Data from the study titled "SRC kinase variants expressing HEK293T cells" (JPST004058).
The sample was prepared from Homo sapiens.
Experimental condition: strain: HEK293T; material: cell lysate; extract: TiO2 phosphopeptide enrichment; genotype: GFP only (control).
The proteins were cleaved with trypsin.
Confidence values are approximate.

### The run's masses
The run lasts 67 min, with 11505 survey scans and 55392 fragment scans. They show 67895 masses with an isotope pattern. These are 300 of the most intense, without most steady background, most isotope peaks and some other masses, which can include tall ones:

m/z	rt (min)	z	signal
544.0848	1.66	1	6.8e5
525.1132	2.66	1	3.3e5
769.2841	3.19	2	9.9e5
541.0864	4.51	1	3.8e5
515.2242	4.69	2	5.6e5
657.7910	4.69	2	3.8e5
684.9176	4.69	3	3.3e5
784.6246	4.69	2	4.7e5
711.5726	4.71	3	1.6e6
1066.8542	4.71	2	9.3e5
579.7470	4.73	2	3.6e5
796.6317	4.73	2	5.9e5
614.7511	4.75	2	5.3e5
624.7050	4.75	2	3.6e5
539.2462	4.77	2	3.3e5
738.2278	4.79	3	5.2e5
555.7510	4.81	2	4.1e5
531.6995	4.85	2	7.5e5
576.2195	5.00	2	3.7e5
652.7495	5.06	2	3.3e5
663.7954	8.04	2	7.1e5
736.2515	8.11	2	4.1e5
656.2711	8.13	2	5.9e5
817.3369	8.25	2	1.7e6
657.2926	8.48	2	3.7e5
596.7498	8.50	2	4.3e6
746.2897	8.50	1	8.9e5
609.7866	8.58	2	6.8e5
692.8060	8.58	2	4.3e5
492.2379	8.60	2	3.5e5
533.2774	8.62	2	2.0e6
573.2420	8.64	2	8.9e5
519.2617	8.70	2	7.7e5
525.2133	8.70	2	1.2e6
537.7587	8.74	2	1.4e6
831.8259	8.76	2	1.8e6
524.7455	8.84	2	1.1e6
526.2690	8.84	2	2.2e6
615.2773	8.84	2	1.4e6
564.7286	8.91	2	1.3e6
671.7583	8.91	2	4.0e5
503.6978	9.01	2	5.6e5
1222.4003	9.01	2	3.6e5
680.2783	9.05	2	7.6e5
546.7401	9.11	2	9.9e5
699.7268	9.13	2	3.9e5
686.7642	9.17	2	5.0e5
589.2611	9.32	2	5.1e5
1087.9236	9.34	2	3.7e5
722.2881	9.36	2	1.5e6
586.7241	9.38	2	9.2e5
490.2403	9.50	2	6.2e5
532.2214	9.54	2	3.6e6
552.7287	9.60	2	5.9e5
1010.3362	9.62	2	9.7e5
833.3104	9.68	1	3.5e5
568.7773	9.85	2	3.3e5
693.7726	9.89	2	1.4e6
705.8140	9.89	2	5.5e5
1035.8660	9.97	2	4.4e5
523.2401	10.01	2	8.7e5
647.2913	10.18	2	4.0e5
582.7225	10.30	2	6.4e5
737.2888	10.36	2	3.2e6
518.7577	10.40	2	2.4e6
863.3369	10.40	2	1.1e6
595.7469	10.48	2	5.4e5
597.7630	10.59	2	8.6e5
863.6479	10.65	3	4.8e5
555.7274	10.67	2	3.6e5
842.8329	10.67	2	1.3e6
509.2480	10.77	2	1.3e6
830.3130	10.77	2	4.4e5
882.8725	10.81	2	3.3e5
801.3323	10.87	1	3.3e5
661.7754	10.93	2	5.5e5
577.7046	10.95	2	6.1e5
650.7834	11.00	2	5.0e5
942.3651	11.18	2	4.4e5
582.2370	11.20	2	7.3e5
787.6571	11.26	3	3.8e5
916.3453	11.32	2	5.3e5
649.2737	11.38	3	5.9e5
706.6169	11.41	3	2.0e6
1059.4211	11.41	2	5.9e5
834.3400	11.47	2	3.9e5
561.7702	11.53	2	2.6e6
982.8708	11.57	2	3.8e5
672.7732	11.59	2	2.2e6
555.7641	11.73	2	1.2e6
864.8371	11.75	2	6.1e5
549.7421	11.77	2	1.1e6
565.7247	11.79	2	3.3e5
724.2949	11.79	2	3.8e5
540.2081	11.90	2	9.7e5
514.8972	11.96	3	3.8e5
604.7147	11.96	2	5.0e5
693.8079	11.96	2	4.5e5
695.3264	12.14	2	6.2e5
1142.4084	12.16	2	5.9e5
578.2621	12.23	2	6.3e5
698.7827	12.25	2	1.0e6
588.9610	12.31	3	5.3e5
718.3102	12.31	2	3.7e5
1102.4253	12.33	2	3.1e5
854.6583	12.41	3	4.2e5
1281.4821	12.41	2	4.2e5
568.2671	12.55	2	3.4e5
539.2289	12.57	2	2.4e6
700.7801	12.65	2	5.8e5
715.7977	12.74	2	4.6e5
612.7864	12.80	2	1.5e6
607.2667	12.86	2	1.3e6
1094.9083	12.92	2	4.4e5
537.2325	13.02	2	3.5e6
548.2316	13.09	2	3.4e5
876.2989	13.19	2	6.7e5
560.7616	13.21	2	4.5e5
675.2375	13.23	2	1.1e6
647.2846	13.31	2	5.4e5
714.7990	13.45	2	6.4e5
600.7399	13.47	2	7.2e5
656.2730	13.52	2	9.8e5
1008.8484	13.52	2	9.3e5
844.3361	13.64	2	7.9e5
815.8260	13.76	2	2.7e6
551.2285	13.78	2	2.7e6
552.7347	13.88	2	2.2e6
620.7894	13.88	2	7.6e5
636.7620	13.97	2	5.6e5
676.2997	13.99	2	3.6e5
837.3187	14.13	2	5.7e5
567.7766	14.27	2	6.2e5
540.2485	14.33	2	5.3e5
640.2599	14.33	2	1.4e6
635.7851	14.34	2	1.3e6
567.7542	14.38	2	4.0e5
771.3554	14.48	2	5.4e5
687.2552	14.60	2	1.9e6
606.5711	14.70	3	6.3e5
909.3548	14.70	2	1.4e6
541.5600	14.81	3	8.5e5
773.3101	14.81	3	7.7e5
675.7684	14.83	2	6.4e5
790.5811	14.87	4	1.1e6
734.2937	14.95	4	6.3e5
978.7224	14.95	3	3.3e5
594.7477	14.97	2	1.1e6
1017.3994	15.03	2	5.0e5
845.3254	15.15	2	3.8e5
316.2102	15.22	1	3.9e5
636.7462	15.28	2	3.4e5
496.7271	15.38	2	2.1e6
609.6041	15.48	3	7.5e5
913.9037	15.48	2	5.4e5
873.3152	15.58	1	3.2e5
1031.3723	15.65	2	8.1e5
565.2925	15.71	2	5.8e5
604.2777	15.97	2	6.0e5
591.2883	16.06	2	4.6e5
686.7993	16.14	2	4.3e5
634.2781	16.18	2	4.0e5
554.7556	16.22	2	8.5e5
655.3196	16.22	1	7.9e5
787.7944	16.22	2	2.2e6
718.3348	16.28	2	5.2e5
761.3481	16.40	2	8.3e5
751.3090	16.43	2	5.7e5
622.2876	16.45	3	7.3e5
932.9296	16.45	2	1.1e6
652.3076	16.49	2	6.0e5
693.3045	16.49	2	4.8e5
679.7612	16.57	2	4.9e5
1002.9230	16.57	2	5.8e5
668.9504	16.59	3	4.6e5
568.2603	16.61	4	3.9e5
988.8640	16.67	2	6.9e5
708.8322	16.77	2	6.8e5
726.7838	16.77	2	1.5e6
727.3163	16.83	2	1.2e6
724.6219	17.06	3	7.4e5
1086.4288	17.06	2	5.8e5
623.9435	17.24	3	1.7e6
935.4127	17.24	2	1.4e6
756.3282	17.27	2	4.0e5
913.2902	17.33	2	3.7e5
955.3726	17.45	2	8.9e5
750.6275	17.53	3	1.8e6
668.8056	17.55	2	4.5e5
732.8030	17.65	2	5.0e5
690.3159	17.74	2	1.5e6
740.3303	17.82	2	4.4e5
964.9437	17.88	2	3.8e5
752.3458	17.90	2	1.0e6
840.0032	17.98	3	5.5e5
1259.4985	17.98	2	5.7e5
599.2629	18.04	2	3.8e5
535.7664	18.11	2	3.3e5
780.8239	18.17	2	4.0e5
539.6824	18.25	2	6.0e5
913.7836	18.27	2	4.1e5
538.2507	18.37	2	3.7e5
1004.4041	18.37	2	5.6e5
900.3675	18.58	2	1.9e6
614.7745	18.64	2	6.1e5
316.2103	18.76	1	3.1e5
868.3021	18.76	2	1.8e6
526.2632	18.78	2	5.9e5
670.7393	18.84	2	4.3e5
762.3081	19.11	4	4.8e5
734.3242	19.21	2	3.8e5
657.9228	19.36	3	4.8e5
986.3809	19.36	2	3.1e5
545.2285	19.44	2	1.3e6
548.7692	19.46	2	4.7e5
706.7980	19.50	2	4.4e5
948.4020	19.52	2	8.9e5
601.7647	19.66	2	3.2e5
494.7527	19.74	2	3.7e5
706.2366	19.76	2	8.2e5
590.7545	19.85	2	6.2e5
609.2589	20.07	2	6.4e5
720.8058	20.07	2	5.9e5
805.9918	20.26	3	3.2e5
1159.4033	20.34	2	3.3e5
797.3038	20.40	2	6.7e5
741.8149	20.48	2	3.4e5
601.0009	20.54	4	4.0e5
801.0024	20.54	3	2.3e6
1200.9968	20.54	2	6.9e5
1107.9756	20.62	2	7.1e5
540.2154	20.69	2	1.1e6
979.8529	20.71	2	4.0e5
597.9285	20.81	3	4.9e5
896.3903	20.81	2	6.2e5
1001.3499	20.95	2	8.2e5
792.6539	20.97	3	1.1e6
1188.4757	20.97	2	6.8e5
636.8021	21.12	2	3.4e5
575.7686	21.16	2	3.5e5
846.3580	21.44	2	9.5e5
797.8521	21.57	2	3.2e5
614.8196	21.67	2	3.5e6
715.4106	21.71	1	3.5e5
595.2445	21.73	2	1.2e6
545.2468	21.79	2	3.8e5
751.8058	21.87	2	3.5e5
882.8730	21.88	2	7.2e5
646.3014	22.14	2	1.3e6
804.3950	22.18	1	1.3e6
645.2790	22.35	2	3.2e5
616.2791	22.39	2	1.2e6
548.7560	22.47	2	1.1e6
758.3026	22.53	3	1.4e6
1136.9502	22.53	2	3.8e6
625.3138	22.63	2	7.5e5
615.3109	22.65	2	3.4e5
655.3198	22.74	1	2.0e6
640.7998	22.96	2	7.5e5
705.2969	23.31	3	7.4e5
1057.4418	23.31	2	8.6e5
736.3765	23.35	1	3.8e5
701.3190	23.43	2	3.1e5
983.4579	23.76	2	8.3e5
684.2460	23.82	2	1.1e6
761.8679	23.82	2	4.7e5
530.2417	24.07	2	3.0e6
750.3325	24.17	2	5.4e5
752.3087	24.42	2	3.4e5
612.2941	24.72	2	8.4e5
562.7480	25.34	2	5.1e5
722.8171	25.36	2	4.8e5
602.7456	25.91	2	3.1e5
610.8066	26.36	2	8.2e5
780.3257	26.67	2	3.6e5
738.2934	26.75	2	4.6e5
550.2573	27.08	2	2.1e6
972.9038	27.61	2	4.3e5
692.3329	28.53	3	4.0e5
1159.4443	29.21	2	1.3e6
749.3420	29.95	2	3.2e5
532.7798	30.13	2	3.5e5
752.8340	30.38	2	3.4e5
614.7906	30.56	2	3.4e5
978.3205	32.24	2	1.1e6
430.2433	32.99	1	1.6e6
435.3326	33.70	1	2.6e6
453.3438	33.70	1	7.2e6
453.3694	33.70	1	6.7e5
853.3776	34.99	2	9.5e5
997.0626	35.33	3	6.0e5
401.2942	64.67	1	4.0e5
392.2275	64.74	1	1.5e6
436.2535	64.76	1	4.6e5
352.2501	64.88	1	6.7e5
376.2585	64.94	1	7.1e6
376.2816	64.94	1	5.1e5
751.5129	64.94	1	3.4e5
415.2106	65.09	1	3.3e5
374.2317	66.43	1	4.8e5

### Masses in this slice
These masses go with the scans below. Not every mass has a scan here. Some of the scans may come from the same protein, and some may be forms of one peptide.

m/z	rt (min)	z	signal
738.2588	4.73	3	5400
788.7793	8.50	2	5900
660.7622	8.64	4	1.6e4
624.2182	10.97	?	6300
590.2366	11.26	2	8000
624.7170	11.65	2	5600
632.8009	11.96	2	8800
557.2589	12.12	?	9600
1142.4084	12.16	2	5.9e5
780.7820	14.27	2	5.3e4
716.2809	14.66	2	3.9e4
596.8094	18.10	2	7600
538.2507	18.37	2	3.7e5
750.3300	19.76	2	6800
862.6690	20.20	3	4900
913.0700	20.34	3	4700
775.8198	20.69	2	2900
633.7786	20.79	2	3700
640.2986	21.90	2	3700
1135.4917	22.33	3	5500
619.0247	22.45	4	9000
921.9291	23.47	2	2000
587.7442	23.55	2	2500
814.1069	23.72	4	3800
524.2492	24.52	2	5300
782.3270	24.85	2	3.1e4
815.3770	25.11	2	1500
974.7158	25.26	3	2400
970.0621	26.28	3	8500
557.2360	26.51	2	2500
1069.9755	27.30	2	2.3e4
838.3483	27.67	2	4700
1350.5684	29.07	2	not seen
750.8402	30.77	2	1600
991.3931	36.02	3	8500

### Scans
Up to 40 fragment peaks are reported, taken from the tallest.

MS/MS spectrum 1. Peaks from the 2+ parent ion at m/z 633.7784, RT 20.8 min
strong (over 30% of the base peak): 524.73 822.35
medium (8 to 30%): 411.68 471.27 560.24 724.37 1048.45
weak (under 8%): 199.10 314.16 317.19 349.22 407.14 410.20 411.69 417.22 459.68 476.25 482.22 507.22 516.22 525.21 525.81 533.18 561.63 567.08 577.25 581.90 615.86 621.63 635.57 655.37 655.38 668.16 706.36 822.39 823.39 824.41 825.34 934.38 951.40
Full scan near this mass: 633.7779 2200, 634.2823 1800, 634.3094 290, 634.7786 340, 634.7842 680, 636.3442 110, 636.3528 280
Sequence: FAPEPSS[+79.9663]PGAAR
Assignment confidence: favoured
Other contenders: FAPEPS[+79.9663]SPGAAR (outside chance)
Source protein: GTP-binding protein 1 (GTPBP1, O00178)
Identified fragments, assuming the first:
mz,ion
317.19,y3
471.27,y5
822.35,y8
411.68,y8(2+)
951.40,y9
1048.45,y10
524.73,y10(2+)
560.24,y11(2+)
314.16,y7-98(2+)
724.37,y8-98
934.38,y9-17

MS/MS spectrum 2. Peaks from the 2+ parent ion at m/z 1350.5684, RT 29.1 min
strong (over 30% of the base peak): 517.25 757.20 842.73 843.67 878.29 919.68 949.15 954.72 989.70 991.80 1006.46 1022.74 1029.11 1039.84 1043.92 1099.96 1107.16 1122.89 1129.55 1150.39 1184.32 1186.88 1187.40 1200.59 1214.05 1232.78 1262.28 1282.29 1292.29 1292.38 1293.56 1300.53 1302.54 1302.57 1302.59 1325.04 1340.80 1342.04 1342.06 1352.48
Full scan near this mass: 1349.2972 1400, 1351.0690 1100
Sequence: QSATNLESEEDS[+79.9663]EAPVDSTLNNNR
Assignment confidence: outside chance
Other contenders: QSATNLES[+79.9663]EEDSEAPVDSTLNNNR (outside chance); QS[+79.9663]ATNLESEEDSEAPVDSTLNNNR (outside chance); QSAT[+79.9663]NLESEEDSEAPVDSTLNNNR (outside chance)
Source protein: Glutamine and serine-rich protein 1 (QSER1, Q2KHR3), if the peptide is right
Identified fragments, assuming the first:
mz,ion
517.25,y4
1129.55,y10
1200.59,y11
1099.96,y19(2+)
1342.06,parent-17(2+)

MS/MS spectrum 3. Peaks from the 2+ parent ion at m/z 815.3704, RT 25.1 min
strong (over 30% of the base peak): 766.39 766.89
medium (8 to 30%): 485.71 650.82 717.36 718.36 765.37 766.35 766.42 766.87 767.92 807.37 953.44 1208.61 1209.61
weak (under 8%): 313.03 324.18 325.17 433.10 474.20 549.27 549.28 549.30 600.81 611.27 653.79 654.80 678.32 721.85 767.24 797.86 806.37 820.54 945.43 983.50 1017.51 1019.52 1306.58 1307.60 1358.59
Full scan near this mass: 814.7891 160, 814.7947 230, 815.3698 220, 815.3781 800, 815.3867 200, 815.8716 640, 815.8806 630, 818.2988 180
Sequence: VSHPQEPMLTAS[+79.9663]PR
Assignment confidence: favoured
Other contenders: VSHPQEPMLT[+79.9663]ASPR (outside chance)
Source protein: Carboxyl-terminal PDZ ligand of neuronal nitric oxide synthase protein (NOS1AP, O75052)
Identified fragments, assuming the first:
mz,ion
611.27,y5
1306.58,y11
653.79,y11(2+)
549.28,b5
678.32,b6
1019.52,b9
1358.59,b12
983.50,y9-98
1208.61,y11-98
766.39,parent-98(2+)
806.37,parent-18(2+)
766.89,parent-98(2+)+i
1209.61,y11-98+i

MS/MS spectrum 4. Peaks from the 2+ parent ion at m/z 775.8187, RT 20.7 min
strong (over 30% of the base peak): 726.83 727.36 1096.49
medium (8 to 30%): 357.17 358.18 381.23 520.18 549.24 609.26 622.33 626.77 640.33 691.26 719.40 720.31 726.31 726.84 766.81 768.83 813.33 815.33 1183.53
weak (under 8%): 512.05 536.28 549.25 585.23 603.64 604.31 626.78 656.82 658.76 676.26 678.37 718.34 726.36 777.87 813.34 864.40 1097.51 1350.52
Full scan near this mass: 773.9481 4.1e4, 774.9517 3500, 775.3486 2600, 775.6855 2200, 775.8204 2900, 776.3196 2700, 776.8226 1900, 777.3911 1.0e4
Sequence: SISS[+79.9663]PSVSSETM[+15.9949]DK
Assignment confidence: uncertain
Other contenders: SIS[+79.9663]SPSVSSETM[+15.9949]DK (outside chance)
Source protein: E3 SUMO-protein ligase RanBP2 (RANBP2, P49792), if the peptide is right
Identified fragments, assuming the first:
mz,ion
726.31,y6
813.33,y7
1096.49,y10
1350.52,y12
626.77,y12-98(2+)
357.17,b4-98
640.33,b7-98
720.31,b7-18
727.36,b8-98
726.83,parent-98(2+)
766.81,parent-18(2+)

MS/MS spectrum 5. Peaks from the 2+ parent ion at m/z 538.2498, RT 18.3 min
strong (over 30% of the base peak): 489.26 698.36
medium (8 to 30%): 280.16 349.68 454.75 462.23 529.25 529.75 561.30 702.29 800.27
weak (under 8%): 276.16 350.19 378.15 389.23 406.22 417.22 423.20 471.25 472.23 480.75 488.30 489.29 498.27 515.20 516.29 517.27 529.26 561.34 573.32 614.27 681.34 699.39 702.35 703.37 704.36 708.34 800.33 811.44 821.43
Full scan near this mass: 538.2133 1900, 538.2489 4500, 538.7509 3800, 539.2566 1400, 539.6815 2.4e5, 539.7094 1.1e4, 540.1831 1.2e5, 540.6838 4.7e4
Sequence: S[+79.9663]PLHVGETR
Assignment confidence: secure
Source protein: Transcription intermediary factor 1-alpha (TRIM24, O15164)
Identified fragments:
mz,ion
276.16,y2
462.23,y4
561.30,y5
698.36,y6
349.68,y6(2+)
811.44,y7
406.22,y7(2+)
454.75,y8(2+)
378.15,b3
515.20,b4
614.27,b5
800.33,b7
681.34,y6-17
280.16,b3-98
417.22,b4-98
516.29,b5-98
573.32,b6-98
702.35,b7-98
489.26,parent-98(2+)
529.25,parent-18(2+)
529.75,parent-17(2+)

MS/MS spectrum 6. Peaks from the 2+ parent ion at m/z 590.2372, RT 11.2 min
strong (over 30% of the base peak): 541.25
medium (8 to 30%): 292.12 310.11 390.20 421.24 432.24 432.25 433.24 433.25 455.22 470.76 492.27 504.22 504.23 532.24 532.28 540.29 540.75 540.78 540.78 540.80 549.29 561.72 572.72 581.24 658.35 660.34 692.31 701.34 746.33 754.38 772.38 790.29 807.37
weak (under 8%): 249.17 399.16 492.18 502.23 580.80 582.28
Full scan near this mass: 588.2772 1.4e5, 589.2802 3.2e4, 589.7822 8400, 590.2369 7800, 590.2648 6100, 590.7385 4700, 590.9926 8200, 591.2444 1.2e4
Sequence: GDHAS[+79.9663]LENEK
Assignment confidence: secure
Source protein: Raftlin (RFTN1, Q14699)
Identified fragments:
mz,ion
390.20,y3
504.22,y8(2+)
561.72,y9(2+)
310.11,b3
790.29,b7
701.34,y6-98
772.38,y7-98
455.22,y8-98(2+)
692.31,b7-98
541.25,parent-98(2+)
581.24,parent-18(2+)

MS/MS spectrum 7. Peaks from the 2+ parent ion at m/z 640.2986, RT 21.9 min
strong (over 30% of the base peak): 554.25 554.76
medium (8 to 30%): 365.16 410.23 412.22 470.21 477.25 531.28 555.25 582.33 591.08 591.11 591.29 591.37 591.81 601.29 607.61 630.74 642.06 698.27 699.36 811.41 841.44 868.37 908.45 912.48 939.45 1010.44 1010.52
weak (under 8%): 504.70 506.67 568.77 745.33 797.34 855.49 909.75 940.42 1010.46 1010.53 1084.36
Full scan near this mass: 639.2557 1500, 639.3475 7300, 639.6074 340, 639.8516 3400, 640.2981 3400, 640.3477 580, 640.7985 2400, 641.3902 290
Sequence: TAPAAAVS[+79.9663]PMQR
Assignment confidence: secure
Source protein: Cytospin-B (SPECC1, Q5M775)
Identified fragments:
mz,ion
531.28,y4
698.27,y5
797.34,y6
868.37,y7
470.21,y8(2+)
1010.46,y9
554.25,y10(2+)
412.22,b5
582.33,b7
699.36,y6-98
841.44,y8-98
912.48,y9-98

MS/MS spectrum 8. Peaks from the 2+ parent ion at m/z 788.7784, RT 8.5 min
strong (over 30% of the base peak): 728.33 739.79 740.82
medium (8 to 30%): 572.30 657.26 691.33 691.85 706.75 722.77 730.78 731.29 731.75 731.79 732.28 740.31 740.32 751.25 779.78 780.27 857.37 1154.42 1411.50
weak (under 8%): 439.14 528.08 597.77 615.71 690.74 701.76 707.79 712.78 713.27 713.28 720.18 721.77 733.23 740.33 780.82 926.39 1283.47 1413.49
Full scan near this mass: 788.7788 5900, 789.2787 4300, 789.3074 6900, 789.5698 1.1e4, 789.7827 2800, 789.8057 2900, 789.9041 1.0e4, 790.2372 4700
Sequence: NAEREQES[+79.9663]EEEM[+15.9949]
Assignment confidence: probable
Source protein: Transmembrane protein 45A (TMEM45A, Q9NWC5)
Identified fragments:
mz,ion
720.18,y5
731.75,y11(2+)
728.33,b6
857.37,b7
1411.50,b11
751.25,y6-98
926.39,b8-98
657.26,b11-98(2+)
739.79,parent-98(2+)
779.78,parent-18(2+)
780.27,parent-18(2+)+i

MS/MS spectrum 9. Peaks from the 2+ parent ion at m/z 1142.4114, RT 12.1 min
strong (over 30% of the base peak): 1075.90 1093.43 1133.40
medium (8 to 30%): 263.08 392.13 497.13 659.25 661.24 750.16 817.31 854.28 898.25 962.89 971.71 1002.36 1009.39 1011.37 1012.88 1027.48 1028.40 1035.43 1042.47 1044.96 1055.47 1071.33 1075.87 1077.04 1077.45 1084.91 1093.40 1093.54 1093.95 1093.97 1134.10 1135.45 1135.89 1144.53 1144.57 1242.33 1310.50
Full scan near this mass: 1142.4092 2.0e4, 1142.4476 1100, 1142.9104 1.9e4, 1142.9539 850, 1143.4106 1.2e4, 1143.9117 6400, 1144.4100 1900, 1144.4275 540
Sequence: KPAQEETEETS[+79.9663]SQES[+79.9663]AEED
Assignment confidence: outside chance
Other contenders: KPAQEETEET[+79.9663]SSQES[+79.9663]AEED (outside chance); KPAQEETEET[+79.9663]SS[+79.9663]QESAEED (outside chance); KPAQEETEETS[+79.9663]S[+79.9663]QESAEED (outside chance)
Source protein: High mobility group protein HMGI-C (HMGA2, P52926), if the peptide is right
Identified fragments, assuming the first:
mz,ion
263.08,y2
392.13,y3
1242.33,y10
1042.47,b9
1310.50,b11
1011.37,b17(2+)
1075.90,b18(2+)
661.24,y6-98
1002.36,b17-18(2+)
1093.43,parent-98(2+)
1133.40,parent-18(2+)

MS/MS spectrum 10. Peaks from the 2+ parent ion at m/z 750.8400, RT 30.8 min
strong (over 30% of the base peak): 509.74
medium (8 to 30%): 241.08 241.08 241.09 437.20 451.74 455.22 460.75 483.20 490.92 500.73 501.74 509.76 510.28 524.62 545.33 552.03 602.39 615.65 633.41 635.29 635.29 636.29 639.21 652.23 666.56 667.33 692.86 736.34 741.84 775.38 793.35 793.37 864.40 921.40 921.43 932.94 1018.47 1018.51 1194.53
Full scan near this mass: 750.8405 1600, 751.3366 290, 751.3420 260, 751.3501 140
Sequence: [-17.0265]-QLEEPGAGTPS[+79.9663]PVR
Assignment confidence: probable
Source protein: Putative methyltransferase NSUN5C (NSUN5P2, Q63ZY6) (or a close relative)
Identified fragments:
mz,ion
635.29,y5
736.34,y6
793.37,y7
864.40,y8
921.43,y9
1018.47,y10
509.74,y10(2+)
483.20,b4
460.75,y10-98(2+)
500.73,y10-18(2+)
455.22,a4
741.84,parent-18(2+)

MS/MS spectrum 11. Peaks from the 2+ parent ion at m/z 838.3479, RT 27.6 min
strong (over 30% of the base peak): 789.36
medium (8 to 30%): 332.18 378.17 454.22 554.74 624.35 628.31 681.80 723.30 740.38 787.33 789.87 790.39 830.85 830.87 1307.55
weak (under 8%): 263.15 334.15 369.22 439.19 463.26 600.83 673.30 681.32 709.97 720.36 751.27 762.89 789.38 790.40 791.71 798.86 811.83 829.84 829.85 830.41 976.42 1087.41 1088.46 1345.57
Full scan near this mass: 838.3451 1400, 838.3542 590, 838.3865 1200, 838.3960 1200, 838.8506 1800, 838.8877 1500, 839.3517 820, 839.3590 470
Sequence: TEFLHS[+79.9663]QNSLS[+79.9663]PR
Assignment confidence: uncertain
Other contenders: TEFLHSQNS[+79.9663]LS[+79.9663]PR (outside chance); TEFLHS[+79.9663]QNS[+79.9663]LSPR (outside chance)
Source protein: Signal-induced proliferation-associated protein 1 (SIPA1, Q96FS4)
Identified fragments, assuming the first:
mz,ion
723.30,y11(2+)
378.17,b3
628.31,b5
789.36,parent-98(2+)
829.84,parent-17(2+)

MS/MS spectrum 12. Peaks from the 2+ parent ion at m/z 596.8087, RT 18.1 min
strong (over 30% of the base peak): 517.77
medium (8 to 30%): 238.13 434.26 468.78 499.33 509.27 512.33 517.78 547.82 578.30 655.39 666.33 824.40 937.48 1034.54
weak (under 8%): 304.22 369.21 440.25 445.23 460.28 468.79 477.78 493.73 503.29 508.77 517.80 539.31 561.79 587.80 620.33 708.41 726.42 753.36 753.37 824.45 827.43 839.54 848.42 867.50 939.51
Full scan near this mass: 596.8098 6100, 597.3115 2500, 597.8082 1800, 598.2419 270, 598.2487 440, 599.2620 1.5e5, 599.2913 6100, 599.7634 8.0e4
Sequence: ASPLASS[+79.9663]PVRK
Assignment confidence: secure
Source protein: E3 SUMO-protein ligase RanBP2 (RANBP2, P49792) (or a close relative)
Identified fragments:
mz,ion
499.33,y4
666.33,y5
753.36,y6
824.40,y7
937.48,y8
1034.54,y9
517.77,y9(2+)
369.21,b4
440.25,b5
655.39,y6-98
726.42,y7-98
468.79,y9-98(2+)
508.77,y9-18(2+)
509.27,b6-18
547.82,parent-98(2+)
587.80,parent-18(2+)

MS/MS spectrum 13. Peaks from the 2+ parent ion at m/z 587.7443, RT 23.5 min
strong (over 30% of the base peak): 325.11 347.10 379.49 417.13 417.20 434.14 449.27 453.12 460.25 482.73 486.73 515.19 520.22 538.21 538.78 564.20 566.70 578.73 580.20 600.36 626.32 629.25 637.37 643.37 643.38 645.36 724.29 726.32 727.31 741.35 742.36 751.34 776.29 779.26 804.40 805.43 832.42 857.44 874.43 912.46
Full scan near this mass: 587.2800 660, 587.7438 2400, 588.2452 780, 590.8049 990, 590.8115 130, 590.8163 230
Sequence: SDAC[+57.0215]LLGS[+79.9663]GSK
Assignment confidence: uncertain
Other contenders: SDAC[+57.0215]LLGSGS[+79.9663]K (uncertain)
Source protein: TBC1 domain family member 12 (TBC1D12, O60347)
Identified fragments, assuming the first:
mz,ion
515.19,y5
741.35,y7
434.14,b4
417.20,y5-98
643.38,y7-98
874.43,y9-98
578.73,parent-18(2+)

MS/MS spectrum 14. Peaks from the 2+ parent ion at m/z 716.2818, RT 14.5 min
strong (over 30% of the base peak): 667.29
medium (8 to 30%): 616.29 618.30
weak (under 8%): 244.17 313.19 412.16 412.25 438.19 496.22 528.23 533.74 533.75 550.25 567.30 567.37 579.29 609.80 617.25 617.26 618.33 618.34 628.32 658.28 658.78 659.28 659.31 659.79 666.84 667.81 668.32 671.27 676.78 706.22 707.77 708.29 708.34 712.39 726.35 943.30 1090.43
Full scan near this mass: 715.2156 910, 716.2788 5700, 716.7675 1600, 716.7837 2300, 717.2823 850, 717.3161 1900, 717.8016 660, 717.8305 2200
Sequence: DLDRPES[+79.9663]QS[+79.9663]PK
Assignment confidence: probable
Source protein: General transcription factor 3C polypeptide 2 (GTF3C2, Q8WUA4)
Identified fragments:
mz,ion
244.17,y2
706.22,y5
658.78,y10(2+)
726.35,b6
313.19,y3-98
579.29,b5-18
708.34,b6-18
1090.43,b9-98
667.29,parent-98(2+)
707.77,parent-17(2+)
659.28,y10(2+)+i

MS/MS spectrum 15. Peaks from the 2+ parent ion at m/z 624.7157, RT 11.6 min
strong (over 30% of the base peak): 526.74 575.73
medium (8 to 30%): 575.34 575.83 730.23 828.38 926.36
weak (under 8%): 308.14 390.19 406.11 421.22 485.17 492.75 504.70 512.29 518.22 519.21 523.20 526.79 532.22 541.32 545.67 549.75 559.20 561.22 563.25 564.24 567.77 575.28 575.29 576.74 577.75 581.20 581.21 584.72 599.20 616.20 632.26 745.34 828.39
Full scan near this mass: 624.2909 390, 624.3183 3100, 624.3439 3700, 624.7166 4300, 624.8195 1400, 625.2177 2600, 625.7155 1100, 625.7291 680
Sequence: SHT[+79.9663]LS[+79.9663]GGC[+57.0215]GGR
Assignment confidence: probable
Other contenders: S[+79.9663]HTLS[+79.9663]GGC[+57.0215]GGR (outside chance)
Source protein: Insulin receptor substrate 2 (IRS2, Q9Y4H2)
Identified fragments, assuming the first:
mz,ion
730.23,y7
581.20,y10(2+)
406.11,b3
632.26,y7-98
745.34,y8-98
926.36,y9-98
532.22,y10-98(2+)
308.14,b3-98
421.22,b4-98
575.73,parent-98(2+)
616.20,parent-17(2+)

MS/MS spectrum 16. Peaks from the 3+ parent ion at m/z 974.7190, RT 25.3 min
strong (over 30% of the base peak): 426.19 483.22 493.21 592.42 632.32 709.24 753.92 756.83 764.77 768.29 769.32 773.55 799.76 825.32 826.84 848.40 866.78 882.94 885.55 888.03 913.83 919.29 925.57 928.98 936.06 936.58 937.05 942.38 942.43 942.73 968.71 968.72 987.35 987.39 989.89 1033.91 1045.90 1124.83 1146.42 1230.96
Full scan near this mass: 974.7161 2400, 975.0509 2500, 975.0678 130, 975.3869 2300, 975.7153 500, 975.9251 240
Sequence: no reliable match

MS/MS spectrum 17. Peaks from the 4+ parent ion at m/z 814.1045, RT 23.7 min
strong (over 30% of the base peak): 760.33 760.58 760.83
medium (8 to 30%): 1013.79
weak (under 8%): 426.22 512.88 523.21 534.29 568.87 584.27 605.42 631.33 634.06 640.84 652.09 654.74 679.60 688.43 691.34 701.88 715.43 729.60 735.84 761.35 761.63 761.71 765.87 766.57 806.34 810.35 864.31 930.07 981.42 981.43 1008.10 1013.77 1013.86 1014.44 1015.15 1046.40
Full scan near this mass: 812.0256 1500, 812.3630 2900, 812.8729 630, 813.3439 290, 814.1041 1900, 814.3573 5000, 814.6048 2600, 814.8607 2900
Sequence: not identified

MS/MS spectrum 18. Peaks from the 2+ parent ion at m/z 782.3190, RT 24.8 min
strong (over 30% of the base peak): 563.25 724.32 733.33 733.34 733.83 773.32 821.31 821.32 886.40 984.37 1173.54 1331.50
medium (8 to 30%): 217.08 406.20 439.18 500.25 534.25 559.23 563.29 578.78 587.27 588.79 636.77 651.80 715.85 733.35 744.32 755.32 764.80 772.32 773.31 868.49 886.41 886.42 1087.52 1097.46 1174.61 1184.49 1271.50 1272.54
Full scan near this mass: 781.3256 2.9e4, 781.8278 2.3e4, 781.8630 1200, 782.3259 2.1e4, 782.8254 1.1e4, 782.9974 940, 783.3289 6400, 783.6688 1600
Sequence: YESSLYSQEYS[+79.9663]K
Assignment confidence: favoured
Other contenders: YESSLYS[+79.9663]QEYSK (outside chance)
Source protein: Microtubule-associated protein 1B (MAP1B, P46821)
Identified fragments, assuming the first:
mz,ion
821.31,y6
984.37,y7
1097.46,y8
1184.49,y9
1271.50,y10
886.40,y7-98
500.25,y8-98(2+)
1173.54,y10-98
587.27,y10-98(2+)
651.80,y11-98(2+)
733.33,parent-98(2+)
773.31,parent-18(2+)
733.83,parent-98(2+)+i

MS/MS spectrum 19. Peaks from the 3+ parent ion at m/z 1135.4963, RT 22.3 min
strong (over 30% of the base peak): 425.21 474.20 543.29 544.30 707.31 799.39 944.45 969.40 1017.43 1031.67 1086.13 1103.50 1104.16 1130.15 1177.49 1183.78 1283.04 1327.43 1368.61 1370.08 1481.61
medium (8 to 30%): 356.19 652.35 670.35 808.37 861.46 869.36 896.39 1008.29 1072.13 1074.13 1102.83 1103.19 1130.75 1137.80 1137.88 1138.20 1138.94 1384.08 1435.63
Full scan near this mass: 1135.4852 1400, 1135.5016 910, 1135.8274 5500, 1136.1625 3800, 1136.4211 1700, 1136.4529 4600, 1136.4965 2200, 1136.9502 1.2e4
Sequence: NAVASVQNGPGGGPSSSSIGSASKS[+79.9663]DESSTEETDK
Assignment confidence: outside chance
Other contenders: NAVASVQNGPGGGPSSSSIGSAS[+79.9663]KSDESSTEETDK (outside chance); NAVASVQNGPGGGPSSSSIGS[+79.9663]ASKSDESSTEETDK (outside chance); NAVASVQNGPGGGPSSSS[+79.9663]IGSASKSDESSTEETDK (outside chance)
Source protein: THO complex subunit 2 (THOC2, Q8NI27), if the peptide is right
Identified fragments, assuming the first:
mz,ion
896.39,y8
969.40,y18(2+)
1481.61,y30(2+)
356.19,b4
670.35,b7
425.21,b5-18
652.35,b7-18
1384.08,b30-17(2+)
1102.83,parent-98(3+)

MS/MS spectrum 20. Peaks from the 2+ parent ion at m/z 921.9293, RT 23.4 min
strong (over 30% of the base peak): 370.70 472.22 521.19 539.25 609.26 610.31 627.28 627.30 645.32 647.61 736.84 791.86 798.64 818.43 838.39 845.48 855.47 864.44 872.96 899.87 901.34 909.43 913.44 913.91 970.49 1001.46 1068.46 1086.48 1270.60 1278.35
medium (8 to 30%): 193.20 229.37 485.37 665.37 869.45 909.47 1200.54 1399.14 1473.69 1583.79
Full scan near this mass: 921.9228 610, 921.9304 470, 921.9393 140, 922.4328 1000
Sequence: QNQTTAIS[+79.9663]TPASSEISK
Assignment confidence: uncertain
Other contenders: QNQTTAIST[+79.9663]PASSEISK (uncertain); QNQTTAISTPASSEIS[+79.9663]K (outside chance)
Source protein: E3 SUMO-protein ligase RanBP2 (RANBP2, P49792)
Identified fragments, assuming the first:
mz,ion
818.43,y8
1086.48,y10
1270.60,y12
736.84,y14(2+)
472.22,b4
1068.46,y10-18
627.28,b6-17

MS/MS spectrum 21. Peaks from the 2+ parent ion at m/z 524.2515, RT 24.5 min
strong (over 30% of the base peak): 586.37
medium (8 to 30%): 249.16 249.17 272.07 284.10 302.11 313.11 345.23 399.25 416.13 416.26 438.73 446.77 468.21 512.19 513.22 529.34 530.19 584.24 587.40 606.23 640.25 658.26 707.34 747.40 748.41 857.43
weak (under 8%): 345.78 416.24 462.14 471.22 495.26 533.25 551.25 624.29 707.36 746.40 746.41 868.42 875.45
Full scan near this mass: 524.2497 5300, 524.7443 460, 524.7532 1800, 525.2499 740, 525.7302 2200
Sequence: GDEC[+57.0215]GLALGR
Assignment confidence: secure
Source protein: Delta-1-pyrroline-5-carboxylate synthase (ALDH18A1, P54886)
Identified fragments:
mz,ion
345.23,y3
416.26,y4
529.34,y5
586.37,y6
746.40,y7
875.45,y8
857.43,y8-18

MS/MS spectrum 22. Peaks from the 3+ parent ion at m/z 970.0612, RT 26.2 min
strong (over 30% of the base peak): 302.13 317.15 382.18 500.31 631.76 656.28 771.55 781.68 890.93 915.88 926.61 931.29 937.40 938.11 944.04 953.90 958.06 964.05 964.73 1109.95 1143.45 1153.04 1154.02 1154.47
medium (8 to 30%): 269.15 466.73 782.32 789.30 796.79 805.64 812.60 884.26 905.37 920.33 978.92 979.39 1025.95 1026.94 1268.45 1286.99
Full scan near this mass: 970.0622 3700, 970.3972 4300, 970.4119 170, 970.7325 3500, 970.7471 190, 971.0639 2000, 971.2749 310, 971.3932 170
Sequence: not identified

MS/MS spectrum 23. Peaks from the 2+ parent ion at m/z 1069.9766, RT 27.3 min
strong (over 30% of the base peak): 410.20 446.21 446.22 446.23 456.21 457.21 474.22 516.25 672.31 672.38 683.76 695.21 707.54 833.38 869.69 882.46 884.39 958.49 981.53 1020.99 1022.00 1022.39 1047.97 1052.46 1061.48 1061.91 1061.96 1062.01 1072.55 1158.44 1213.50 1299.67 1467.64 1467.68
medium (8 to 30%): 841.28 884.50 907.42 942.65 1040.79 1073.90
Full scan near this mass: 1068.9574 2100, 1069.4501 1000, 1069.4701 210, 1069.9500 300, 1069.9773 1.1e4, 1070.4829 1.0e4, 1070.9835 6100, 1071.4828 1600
Sequence: PSSTTPTPLVSETGGNS[+79.9663]PSDK
Assignment confidence: uncertain
Other contenders: PSSTTPTPLVS[+79.9663]ETGGNSPSDK (outside chance); PSSTTPTPLVSET[+79.9663]GGNSPSDK (outside chance)
Source protein: Glutamine and serine-rich protein 1 (QSER1, Q2KHR3), if the peptide is right
Identified fragments, assuming the first:
mz,ion
446.22,y4
1158.44,y11
1467.64,y14
833.38,y16(2+)
474.22,b5
672.31,b7
882.46,b9
981.53,b10
456.21,b5-18
1020.99,parent-98(2+)
1061.48,parent-17(2+)

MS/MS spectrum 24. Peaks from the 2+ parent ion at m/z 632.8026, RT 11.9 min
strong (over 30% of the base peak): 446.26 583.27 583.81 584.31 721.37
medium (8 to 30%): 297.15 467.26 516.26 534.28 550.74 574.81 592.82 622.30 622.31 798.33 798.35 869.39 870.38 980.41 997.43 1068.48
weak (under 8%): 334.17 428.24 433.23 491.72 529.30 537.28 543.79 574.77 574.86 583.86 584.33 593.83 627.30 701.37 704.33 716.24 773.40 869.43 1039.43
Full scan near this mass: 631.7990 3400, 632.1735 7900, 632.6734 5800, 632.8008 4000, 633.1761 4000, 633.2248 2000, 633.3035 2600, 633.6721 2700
Sequence: VPAQANGT[+79.9663]PTTK
Assignment confidence: secure
Source protein: Myb-binding protein 1A (MYBBP1A, Q9BQG0)
Identified fragments:
mz,ion
446.26,y4
798.33,y7
869.39,y8
997.43,y9
1068.48,y10
583.27,y11(2+)
467.26,b5
529.30,y5-98
980.41,y9-17
534.28,y11-98(2+)
721.37,b8-98
583.81,parent-98(2+)
297.15,internal-PAQ
584.31,parent-98(2+)+i

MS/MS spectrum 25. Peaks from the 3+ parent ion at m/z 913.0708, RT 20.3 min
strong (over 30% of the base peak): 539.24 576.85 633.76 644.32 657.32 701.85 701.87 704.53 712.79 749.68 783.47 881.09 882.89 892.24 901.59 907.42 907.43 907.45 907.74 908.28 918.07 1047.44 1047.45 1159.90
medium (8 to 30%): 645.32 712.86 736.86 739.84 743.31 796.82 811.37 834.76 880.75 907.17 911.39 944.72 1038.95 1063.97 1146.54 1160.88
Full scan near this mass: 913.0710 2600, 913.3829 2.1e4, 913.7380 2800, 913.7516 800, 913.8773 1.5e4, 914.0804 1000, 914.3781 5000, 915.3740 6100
Sequence: RKSEDGT[+79.9663]PAEDGTPAATGGSQPPSMGR
Assignment confidence: uncertain
Other contenders: RKS[+79.9663]EDGTPAEDGTPAATGGSQPPSMGR (outside chance)
Source protein: Myb-binding protein 1A (MYBBP1A, Q9BQG0), if the peptide is right
Identified fragments, assuming the first:
mz,ion
644.32,y6
657.32,y14(2+)
633.76,b11(2+)
712.79,b13(2+)
796.82,b15(2+)
882.89,b17(2+)
911.39,b18(2+)
1047.44,b21(2+)

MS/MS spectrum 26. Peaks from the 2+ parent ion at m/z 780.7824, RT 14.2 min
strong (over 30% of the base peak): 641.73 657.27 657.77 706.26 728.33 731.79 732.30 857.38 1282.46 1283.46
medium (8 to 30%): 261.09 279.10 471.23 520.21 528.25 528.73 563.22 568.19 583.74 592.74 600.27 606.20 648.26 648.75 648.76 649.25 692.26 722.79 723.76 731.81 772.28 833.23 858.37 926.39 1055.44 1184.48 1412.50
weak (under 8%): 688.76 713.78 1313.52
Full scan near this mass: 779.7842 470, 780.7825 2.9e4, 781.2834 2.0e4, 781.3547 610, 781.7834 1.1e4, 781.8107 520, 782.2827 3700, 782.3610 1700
Against scan 8, the neutral mass is about 15.99 Da lighter. Recurring here: that scan's b6 and b7. Moved by the same mass, divided by the ion's charge: scan 8's y11(2+) to 723.76.
Sequence: NAEREQES[+79.9663]EEEM
Assignment confidence: secure
Source protein: Transmembrane protein 45A (TMEM45A, Q9NWC5)
Identified fragments:
mz,ion
279.10,y2
833.23,y6
723.76,y11(2+)
471.23,b4
600.27,b5
728.33,b6
857.38,b7
1282.46,b10
641.73,b10(2+)
706.26,b11(2+)
261.09,y2-18
606.20,y5-98
1055.44,b9-98
1184.48,b10-98
592.74,b10-98(2+)
1313.52,b11-98
657.27,b11-98(2+)
731.79,parent-98(2+)
657.77,b11-98(2+)+i
732.30,parent-98(2+)+i
1283.46,b10+i

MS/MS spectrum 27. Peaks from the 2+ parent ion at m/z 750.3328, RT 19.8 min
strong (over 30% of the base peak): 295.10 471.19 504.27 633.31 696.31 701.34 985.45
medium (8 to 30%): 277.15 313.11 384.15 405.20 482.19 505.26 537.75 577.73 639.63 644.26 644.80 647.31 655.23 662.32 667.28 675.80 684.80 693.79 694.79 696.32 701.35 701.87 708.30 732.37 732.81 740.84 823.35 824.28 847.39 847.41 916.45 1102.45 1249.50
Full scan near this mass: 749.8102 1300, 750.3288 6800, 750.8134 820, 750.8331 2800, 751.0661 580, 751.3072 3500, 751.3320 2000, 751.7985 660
Sequence: LHDS[+79.9663]SGSQVGTGFK
Assignment confidence: outside chance
Other contenders: LHDSS[+79.9663]GSQVGTGFK (outside chance); LHDSSGS[+79.9663]QVGTGFK (outside chance); LHDSSGSQVGT[+79.9663]GFK (outside chance)
Source protein: E3 SUMO-protein ligase RanBP2 (RANBP2, P49792), if the peptide is right
Identified fragments, assuming the first:
mz,ion
1249.50,y12
693.79,y13(2+)
277.15,y2-17
644.80,y13-98(2+)
701.34,parent-98(2+)

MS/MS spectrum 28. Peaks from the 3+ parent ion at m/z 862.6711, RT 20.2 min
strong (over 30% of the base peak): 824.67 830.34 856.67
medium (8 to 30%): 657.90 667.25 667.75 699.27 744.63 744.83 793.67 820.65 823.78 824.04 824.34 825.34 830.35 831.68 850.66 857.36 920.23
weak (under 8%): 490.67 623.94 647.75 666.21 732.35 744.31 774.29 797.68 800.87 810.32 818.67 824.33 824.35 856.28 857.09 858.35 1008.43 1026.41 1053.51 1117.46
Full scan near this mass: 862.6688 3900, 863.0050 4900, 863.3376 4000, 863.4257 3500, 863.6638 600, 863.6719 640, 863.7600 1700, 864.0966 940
Sequence: QES[+79.9663]C[+57.0215]S[+79.9663]PHHPQVLAQQGSGSS[+79.9663]PK
Assignment confidence: outside chance
Other contenders: QES[+79.9663]C[+57.0215]S[+79.9663]PHHPQVLAQQGSGS[+79.9663]SPK (outside chance); QES[+79.9663]C[+57.0215]S[+79.9663]PHHPQVLAQQGS[+79.9663]GSSPK (outside chance)
Source protein: Zinc finger protein 687 (ZNF687, Q8N1G0), if the peptide is right
Identified fragments, assuming the first:
mz,ion
699.27,y7
1026.41,y10
732.35,y14(2+)
800.87,y15(2+)
810.32,y8-17
1008.43,y10-18
666.21,b10-17(2+)
856.67,parent-18(3+)

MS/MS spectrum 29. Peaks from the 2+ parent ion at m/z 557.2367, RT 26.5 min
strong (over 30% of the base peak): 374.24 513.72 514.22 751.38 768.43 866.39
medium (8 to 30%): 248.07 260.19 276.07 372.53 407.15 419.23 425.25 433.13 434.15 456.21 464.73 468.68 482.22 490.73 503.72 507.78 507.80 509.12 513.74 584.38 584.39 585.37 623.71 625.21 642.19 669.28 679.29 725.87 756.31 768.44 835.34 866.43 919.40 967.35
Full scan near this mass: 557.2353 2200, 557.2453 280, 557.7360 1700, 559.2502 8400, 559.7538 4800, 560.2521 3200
Sequence: SC[+57.0215]DS[+79.9663]PLNLK
Assignment confidence: secure
Source protein: Zinc finger protein 687 (ZNF687, Q8N1G0)
Identified fragments:
mz,ion
374.24,y3
584.38,y5
751.38,y6
866.39,y7
513.72,y8(2+)
248.07,b2
967.35,b8
768.43,y7-98
464.73,y8-98(2+)
756.31,b7-98

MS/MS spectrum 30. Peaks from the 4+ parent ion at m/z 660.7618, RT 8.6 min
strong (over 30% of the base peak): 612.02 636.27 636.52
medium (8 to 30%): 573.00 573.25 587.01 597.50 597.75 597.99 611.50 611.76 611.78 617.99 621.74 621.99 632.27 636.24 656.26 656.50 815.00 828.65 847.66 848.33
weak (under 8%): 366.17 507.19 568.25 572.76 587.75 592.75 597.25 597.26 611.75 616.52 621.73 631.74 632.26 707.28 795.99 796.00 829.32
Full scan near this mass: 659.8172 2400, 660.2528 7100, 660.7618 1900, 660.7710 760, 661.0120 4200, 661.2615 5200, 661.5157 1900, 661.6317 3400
Sequence: VGPGNHGTEGSGGERHS[+79.9663]DTDS[+79.9663]DRR
Assignment confidence: outside chance
Other contenders: VGPGNHGTEGS[+79.9663]GGERHSDTDS[+79.9663]DRR (outside chance); VGPGNHGT[+79.9663]EGSGGERHSDTDS[+79.9663]DRR (outside chance); VGPGNHGTEGSGGERHS[+79.9663]DT[+79.9663]DSDRR (outside chance)
Source protein: Translocation protein SEC62 (SEC62, Q99442), if the peptide is right
Identified fragments, assuming the first:
mz,ion
829.32,y6
828.65,y22(3+)
621.74,y22(4+)
847.66,y23(3+)
366.17,y6-98(2+)
507.19,y8-98(2+)
636.27,parent-98(4+)
656.26,parent-18(4+)
656.50,parent-17(4+)
621.99,y22(4+)+i
636.52,parent-98(4+)+i

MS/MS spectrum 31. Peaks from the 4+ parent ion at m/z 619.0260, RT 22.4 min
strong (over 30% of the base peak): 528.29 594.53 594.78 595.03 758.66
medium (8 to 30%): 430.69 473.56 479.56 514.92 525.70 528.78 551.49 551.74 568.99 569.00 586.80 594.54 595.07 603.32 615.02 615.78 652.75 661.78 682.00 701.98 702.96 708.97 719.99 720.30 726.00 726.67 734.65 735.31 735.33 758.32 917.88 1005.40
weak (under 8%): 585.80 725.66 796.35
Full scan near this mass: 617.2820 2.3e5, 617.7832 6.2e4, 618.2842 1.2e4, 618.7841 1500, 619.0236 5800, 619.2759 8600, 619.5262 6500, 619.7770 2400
Sequence: S[+79.9663]LAPDRSDDEHDPLDNTSRPR
Assignment confidence: uncertain
Other contenders: SLAPDRS[+79.9663]DDEHDPLDNTSRPR (outside chance)
Source protein: Unconventional myosin-XVIIIa (MYO18A, Q92614)
Identified fragments, assuming the first:
mz,ion
528.29,y9(2+)
585.80,y10(2+)
479.56,y12(3+)
720.30,b6
734.65,b19(3+)
594.53,parent-98(4+)
594.78,parent-98(4+)+i
595.03,parent-98(4+)+2i

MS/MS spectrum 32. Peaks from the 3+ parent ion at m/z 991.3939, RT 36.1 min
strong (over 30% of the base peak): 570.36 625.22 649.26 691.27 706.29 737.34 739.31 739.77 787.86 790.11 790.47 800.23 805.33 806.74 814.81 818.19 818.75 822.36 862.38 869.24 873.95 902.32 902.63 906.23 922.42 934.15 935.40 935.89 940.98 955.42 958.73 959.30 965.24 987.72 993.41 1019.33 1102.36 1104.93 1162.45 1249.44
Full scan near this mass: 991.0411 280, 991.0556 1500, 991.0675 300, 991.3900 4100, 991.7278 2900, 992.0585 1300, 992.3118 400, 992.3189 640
Sequence: AEEDM[+15.9949]DEAIEKGEAEQSEEEADEEDK via the M+1 peak
Assignment confidence: uncertain
Source protein: Microtubule-associated protein 1B (MAP1B, P46821), if the peptide is right
Identified fragments:
mz,ion
706.29,y6
1162.45,y10-18

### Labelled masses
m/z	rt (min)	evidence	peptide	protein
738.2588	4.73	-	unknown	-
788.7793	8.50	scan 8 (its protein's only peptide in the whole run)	NAEREQES[+79.9663]EEEM[+15.9949]	TMEM45A (rests on one peptide)
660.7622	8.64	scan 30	VGPGNHGTEGSGGERHS[+79.9663]DTDS[+79.9663]DRR (only a guess)	SEC62, if the peptide is right
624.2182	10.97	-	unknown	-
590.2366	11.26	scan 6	GDHAS[+79.9663]LENEK	RFTN1
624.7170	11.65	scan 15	SHT[+79.9663]LS[+79.9663]GGC[+57.0215]GGR (site uncertain)	IRS2
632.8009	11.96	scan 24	VPAQANGT[+79.9663]PTTK	MYBBP1A
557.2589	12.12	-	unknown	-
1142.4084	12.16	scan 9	KPAQEETEETS[+79.9663]SQES[+79.9663]AEED (only a guess)	HMGA2, if the peptide is right
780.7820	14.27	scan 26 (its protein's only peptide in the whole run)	NAEREQES[+79.9663]EEEM	TMEM45A (rests on one peptide)
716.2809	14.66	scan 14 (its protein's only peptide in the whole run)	DLDRPES[+79.9663]QS[+79.9663]PK	GTF3C2 (rests on one peptide)
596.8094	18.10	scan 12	ASPLASS[+79.9663]PVRK	RANBP2 (or a close relative)
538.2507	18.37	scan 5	S[+79.9663]PLHVGETR	TRIM24
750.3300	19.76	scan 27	LHDS[+79.9663]SGSQVGTGFK (only a guess)	RANBP2, if the peptide is right
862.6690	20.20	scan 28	QES[+79.9663]C[+57.0215]S[+79.9663]PHHPQVLAQQGSGSS[+79.9663]PK (only a guess)	ZNF687, if the peptide is right
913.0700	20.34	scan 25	RKSEDGT[+79.9663]PAEDGTPAATGGSQPPSMGR (only a guess)	MYBBP1A, if the peptide is right
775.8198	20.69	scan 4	SISS[+79.9663]PSVSSETM[+15.9949]DK (only a guess)	RANBP2, if the peptide is right
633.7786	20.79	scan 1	FAPEPSS[+79.9663]PGAAR (site uncertain)	GTPBP1
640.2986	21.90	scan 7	TAPAAAVS[+79.9663]PMQR	SPECC1
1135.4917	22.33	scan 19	NAVASVQNGPGGGPSSSSIGSASKS[+79.9663]DESSTEETDK (only a guess)	THOC2, if the peptide is right
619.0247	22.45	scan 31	S[+79.9663]LAPDRSDDEHDPLDNTSRPR (site uncertain)	MYO18A
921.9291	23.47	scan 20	QNQTTAIS[+79.9663]TPASSEISK (site uncertain)	RANBP2
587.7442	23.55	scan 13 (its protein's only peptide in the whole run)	SDAC[+57.0215]LLGS[+79.9663]GSK (site uncertain)	TBC1D12 (rests on one peptide)
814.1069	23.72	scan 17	unknown	-
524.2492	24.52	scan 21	GDEC[+57.0215]GLALGR	ALDH18A1
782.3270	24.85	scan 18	YESSLYSQEYS[+79.9663]K (site uncertain)	MAP1B
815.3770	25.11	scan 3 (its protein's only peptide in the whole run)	VSHPQEPMLTAS[+79.9663]PR (site uncertain)	NOS1AP (rests on one peptide)
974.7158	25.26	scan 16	unknown	-
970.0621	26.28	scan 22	unknown	-
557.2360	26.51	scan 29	SC[+57.0215]DS[+79.9663]PLNLK	ZNF687
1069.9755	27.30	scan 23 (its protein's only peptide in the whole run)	PSSTTPTPLVSETGGNS[+79.9663]PSDK (uncertain)	QSER1, if the peptide is right (rests on one peptide)
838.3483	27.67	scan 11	TEFLHS[+79.9663]QNSLS[+79.9663]PR (site uncertain)	SIPA1
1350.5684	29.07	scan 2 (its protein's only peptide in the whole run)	QSATNLESEEDS[+79.9663]EAPVDSTLNNNR (only a guess)	QSER1, if the peptide is right (rests on one peptide)
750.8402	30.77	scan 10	[-17.0265]-QLEEPGAGTPS[+79.9663]PVR	NSUN5P2 (or a close relative)
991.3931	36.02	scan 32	AEEDM[+15.9949]DEAIEKGEAEQSEEEADEEDK via the M+1 peak (only a guess)	MAP1B, if the peptide is right

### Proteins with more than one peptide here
- Scans 12 and 20: 2 peptides of E3 SUMO-protein ligase RanBP2 (RANBP2, P49792). These scans cover residues 1753-1769 and 2245-2255 of its 3224 residues. 1 of the peptides could also come from a close relative. Scans 4 and 27 may belong here too.